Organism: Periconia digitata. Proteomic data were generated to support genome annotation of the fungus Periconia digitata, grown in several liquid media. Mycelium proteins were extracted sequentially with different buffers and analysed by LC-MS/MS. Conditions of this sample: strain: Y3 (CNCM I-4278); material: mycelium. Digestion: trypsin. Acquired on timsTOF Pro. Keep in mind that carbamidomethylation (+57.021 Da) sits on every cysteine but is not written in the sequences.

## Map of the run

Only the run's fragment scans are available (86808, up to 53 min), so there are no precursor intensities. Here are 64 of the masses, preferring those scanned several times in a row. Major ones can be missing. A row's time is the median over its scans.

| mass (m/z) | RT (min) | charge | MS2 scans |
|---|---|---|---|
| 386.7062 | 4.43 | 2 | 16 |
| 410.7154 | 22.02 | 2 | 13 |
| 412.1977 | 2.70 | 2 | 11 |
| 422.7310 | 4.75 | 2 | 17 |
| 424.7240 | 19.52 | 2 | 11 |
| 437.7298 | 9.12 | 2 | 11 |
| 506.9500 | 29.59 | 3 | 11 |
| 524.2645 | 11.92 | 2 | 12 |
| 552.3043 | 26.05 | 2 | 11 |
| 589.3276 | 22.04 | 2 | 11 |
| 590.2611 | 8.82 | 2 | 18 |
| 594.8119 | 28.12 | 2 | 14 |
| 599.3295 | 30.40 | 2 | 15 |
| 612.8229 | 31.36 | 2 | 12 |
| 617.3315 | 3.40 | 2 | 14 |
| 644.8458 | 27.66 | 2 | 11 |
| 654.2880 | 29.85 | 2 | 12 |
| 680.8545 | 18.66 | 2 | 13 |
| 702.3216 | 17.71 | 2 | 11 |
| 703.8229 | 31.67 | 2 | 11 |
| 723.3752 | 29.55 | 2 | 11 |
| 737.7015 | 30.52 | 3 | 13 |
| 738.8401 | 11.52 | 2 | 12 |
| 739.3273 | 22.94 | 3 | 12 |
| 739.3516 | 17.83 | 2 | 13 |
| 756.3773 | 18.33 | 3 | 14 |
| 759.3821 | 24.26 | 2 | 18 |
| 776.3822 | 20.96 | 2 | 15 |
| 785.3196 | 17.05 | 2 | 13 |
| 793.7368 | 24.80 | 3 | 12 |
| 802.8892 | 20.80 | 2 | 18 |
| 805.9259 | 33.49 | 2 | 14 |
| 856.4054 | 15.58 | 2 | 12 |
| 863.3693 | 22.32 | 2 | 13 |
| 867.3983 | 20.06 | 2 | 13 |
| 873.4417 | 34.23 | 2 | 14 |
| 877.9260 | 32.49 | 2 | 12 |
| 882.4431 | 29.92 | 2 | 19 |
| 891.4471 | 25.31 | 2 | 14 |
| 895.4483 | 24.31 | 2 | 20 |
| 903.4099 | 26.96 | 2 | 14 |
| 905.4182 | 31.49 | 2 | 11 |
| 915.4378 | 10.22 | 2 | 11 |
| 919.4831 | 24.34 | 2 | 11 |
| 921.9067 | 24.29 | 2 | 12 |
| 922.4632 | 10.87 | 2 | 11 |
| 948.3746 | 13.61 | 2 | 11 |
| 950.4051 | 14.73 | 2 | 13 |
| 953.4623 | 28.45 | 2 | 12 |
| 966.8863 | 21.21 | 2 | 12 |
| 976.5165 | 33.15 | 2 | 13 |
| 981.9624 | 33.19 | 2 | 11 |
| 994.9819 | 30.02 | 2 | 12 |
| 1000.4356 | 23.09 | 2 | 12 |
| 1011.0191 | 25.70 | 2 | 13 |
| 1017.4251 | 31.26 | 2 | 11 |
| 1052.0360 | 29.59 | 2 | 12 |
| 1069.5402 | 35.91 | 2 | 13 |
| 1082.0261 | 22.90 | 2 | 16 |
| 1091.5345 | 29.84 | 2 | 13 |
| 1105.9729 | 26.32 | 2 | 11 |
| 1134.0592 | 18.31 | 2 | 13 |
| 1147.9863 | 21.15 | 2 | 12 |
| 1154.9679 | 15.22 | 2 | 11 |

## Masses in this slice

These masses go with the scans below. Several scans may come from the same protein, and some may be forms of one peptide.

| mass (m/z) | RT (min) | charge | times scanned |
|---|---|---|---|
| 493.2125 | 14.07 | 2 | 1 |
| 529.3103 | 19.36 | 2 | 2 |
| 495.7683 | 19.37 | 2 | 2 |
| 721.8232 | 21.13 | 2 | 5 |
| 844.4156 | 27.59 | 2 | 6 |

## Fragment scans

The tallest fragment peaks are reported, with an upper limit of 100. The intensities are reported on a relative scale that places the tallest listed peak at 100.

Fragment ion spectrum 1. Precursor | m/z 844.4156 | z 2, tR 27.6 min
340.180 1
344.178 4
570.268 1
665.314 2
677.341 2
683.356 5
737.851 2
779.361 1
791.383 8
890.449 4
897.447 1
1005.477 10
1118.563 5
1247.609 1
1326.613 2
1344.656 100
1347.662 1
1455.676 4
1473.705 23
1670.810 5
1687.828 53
Best hit: TLEPELDVNSQDSIK
Confidence: 99%
Assignments:
1344.656: y12
1687.828: precursor
1473.705: y13
1005.477: y9
791.383: y7
1118.563: y10
683.356: b6
890.449: y8
344.178: b3
1455.676: y13-H2O
677.341: y6
570.268: b5
1247.609: y11
897.447: b8

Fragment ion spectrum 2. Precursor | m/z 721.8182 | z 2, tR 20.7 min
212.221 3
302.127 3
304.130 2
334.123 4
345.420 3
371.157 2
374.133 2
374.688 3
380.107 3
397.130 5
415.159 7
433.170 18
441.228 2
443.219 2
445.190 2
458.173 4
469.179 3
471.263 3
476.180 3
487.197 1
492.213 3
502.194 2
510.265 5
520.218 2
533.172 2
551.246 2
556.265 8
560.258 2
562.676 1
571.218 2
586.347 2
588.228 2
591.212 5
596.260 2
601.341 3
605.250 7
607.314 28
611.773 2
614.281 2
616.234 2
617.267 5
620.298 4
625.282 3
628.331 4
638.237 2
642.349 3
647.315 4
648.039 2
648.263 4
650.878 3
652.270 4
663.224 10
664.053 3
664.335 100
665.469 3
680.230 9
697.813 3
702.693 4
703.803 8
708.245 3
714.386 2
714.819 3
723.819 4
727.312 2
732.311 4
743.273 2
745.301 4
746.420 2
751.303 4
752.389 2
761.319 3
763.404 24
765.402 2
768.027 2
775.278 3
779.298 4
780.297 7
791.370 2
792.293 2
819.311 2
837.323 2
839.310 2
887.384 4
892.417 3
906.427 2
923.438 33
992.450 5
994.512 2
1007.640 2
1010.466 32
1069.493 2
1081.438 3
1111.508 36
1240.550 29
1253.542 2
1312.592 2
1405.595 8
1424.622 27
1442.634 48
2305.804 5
Best hit: MAETSCVGPFTSR
Confidence: 99%
Assignments:
664.335: y6
1442.634: precursor
1111.508: y10
923.438: y8
1010.466: y9
1240.550: y11
607.314: y5
763.404: y7
433.170: b4
680.230: b6
556.265: y10^2
415.159: b4-H2O
992.450: y9-H2O
510.265: y4
647.315: y6-NH3
779.298: b7
751.303: a7
502.194: b5-H2O
611.773: y11-H2O^2
304.130: a3

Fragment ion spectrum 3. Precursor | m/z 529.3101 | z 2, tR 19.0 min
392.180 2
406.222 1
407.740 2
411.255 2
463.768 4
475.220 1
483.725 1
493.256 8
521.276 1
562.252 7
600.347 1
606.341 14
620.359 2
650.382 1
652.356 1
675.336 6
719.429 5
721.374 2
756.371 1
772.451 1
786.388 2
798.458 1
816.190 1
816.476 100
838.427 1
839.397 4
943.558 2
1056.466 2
Best hit: LQPILSTSAK
Confidence: 99%
Assignments:
816.476: y8
606.341: y6
493.256: y5
719.429: y7
463.768: y9-H2O^2
411.255: internal PILS
406.222: y4
798.458: y8-H2O

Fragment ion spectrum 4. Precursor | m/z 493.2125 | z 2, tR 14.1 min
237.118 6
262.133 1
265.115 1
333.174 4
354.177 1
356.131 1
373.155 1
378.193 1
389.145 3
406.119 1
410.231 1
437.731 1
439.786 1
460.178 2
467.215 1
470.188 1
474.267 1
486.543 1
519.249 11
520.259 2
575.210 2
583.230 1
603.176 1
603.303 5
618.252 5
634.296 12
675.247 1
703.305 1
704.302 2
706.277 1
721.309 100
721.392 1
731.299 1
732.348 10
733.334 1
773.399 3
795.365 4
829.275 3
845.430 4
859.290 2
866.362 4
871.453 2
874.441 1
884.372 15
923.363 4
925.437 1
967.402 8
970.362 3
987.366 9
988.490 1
Best hit: TYSDWADK
Confidence: 99%
Assignments:
721.309: y6
884.372: y7
519.249: y4
237.118: a2
866.362: y7-H2O
333.174: y3
389.145: internal SDW
460.178: internal SDWA
265.115: b2
706.277: b6-H2O
703.305: y6-H2O

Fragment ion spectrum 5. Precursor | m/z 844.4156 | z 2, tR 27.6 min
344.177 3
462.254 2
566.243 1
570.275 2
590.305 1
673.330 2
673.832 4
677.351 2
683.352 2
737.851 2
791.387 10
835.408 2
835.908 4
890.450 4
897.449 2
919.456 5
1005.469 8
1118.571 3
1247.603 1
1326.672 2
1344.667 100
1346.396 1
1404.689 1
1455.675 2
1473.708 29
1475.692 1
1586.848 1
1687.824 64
The same precursor as scan 1 and at about the same time. Shared peaks include scan 1's y6, y7, y8, y9, y10, y11, y12 and y13.
Best hit: TLEPELDVNSQDSIK
Confidence: 99%
Assignments:
1344.667: y12
1687.824: precursor
1473.708: y13
791.387: y7
1005.469: y9
835.908: precursor-NH3^2
890.450: y8
1118.571: y10
344.177: b3
462.254: y4
1455.675: y13-H2O
1326.672: y12-H2O
683.352: b6
835.408: precursor-H2O^2
897.449: b8
677.351: y6
570.275: b5
590.305: y5
1247.603: y11

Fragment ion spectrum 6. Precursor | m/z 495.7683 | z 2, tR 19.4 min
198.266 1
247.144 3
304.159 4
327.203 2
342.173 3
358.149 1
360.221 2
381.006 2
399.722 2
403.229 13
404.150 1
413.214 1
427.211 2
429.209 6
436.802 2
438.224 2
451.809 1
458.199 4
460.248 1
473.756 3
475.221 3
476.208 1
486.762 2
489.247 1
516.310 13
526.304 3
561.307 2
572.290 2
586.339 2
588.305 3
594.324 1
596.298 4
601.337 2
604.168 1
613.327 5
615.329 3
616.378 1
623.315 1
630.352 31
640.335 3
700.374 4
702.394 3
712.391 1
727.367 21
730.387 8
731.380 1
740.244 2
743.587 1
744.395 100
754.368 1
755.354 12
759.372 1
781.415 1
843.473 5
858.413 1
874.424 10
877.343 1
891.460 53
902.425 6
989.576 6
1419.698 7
Best hit: VFNNLVER
Confidence: 99%
Assignments:
744.395: y6
891.460: y7
630.352: y5
727.367: y6-NH3
403.229: y3
516.310: y4
613.327: y5-NH3
304.159: y2
458.199: b4-NH3
475.221: b4
342.173: internal NNL
247.144: b2
588.305: b5
486.762: precursor-H2O^2
327.203: internal NLV

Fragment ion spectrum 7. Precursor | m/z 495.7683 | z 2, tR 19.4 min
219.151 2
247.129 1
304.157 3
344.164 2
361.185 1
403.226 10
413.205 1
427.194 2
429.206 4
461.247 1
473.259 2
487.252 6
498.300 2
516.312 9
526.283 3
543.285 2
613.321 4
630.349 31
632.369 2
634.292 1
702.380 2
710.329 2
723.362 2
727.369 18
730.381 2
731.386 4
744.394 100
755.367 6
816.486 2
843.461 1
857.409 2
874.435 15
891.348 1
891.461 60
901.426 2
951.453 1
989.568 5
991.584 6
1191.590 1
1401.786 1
The same precursor as scan 6 and at about the same time. Recurring here: that scan's y2, y3, y4, y5, y6 and y7.
Best hit: VFNNLVER
Confidence: 99%
Assignments:
744.394: y6
891.461: y7
630.349: y5
727.369: y6-NH3
874.435: y7-NH3
403.226: y3
516.312: y4
487.252: precursor-NH3^2
613.321: y5-NH3
304.157: y2
219.151: a2
344.164: b3-NH3
498.300: y4-H2O
361.185: b3

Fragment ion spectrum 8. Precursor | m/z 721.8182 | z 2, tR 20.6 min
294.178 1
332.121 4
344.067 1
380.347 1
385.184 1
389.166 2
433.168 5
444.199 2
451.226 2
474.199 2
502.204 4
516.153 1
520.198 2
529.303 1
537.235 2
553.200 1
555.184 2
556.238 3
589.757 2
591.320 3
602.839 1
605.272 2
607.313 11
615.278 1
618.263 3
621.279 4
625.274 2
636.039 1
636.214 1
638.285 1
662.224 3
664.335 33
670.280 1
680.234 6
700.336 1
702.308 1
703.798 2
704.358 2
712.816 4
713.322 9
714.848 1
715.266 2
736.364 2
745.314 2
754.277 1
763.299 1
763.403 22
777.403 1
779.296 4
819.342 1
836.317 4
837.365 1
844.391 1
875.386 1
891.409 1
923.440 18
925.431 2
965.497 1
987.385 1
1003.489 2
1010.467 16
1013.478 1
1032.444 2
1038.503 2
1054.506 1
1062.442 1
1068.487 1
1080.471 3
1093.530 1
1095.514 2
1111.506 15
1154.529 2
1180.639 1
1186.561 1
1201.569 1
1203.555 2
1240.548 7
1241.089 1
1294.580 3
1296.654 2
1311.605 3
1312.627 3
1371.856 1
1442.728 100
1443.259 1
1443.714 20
Same precursor as scan 2 and at about the same time. Recurring here: that scan's b7, y5, y6, y7, y8, y9, y10 and y11.
Best hit: MAETSCVGPFTSR
Confidence: 99%
Assignments:
664.335: y6
763.403: y7
923.440: y8
1010.467: y9
1111.506: y10
607.313: y5
1240.548: y11
680.234: b6
433.168: b4
712.816: precursor-H2O^2
779.296: b7
836.317: b8
332.121: b3
662.224: b6-H2O
1294.580: y12-NH3
1311.605: y12
520.198: b5
1062.442: b10-H2O

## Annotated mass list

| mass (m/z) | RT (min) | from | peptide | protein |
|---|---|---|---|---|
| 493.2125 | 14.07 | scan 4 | TYSDWADK | Mannan endo-1,6-alpha-mannosidase (A0A9W4UCZ5) |
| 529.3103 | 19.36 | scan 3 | LQPILSTSAK | Mannan endo-1,6-alpha-mannosidase (A0A9W4UCZ5) |
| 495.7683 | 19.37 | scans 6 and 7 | VFNNLVER | Mannan endo-1,6-alpha-mannosidase (A0A9W4UCZ5) |
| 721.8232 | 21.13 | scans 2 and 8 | MAETSCVGPFTSR | Mannan endo-1,6-alpha-mannosidase (A0A9W4UCZ5) |
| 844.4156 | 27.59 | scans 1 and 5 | TLEPELDVNSQDSIK | Mannan endo-1,6-alpha-mannosidase (A0A9W4UCZ5) |

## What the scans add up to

- Scans 1, 2, 3, 4, 5, 6, 7 and 8: 5 peptides of Mannan endo-1,6-alpha-mannosidase (PDIGIT_LOCUS5056, A0A9W4UCZ5). These scans cover residues 23-37, 160-167, 214-221 and 368-390 of its 498 residues.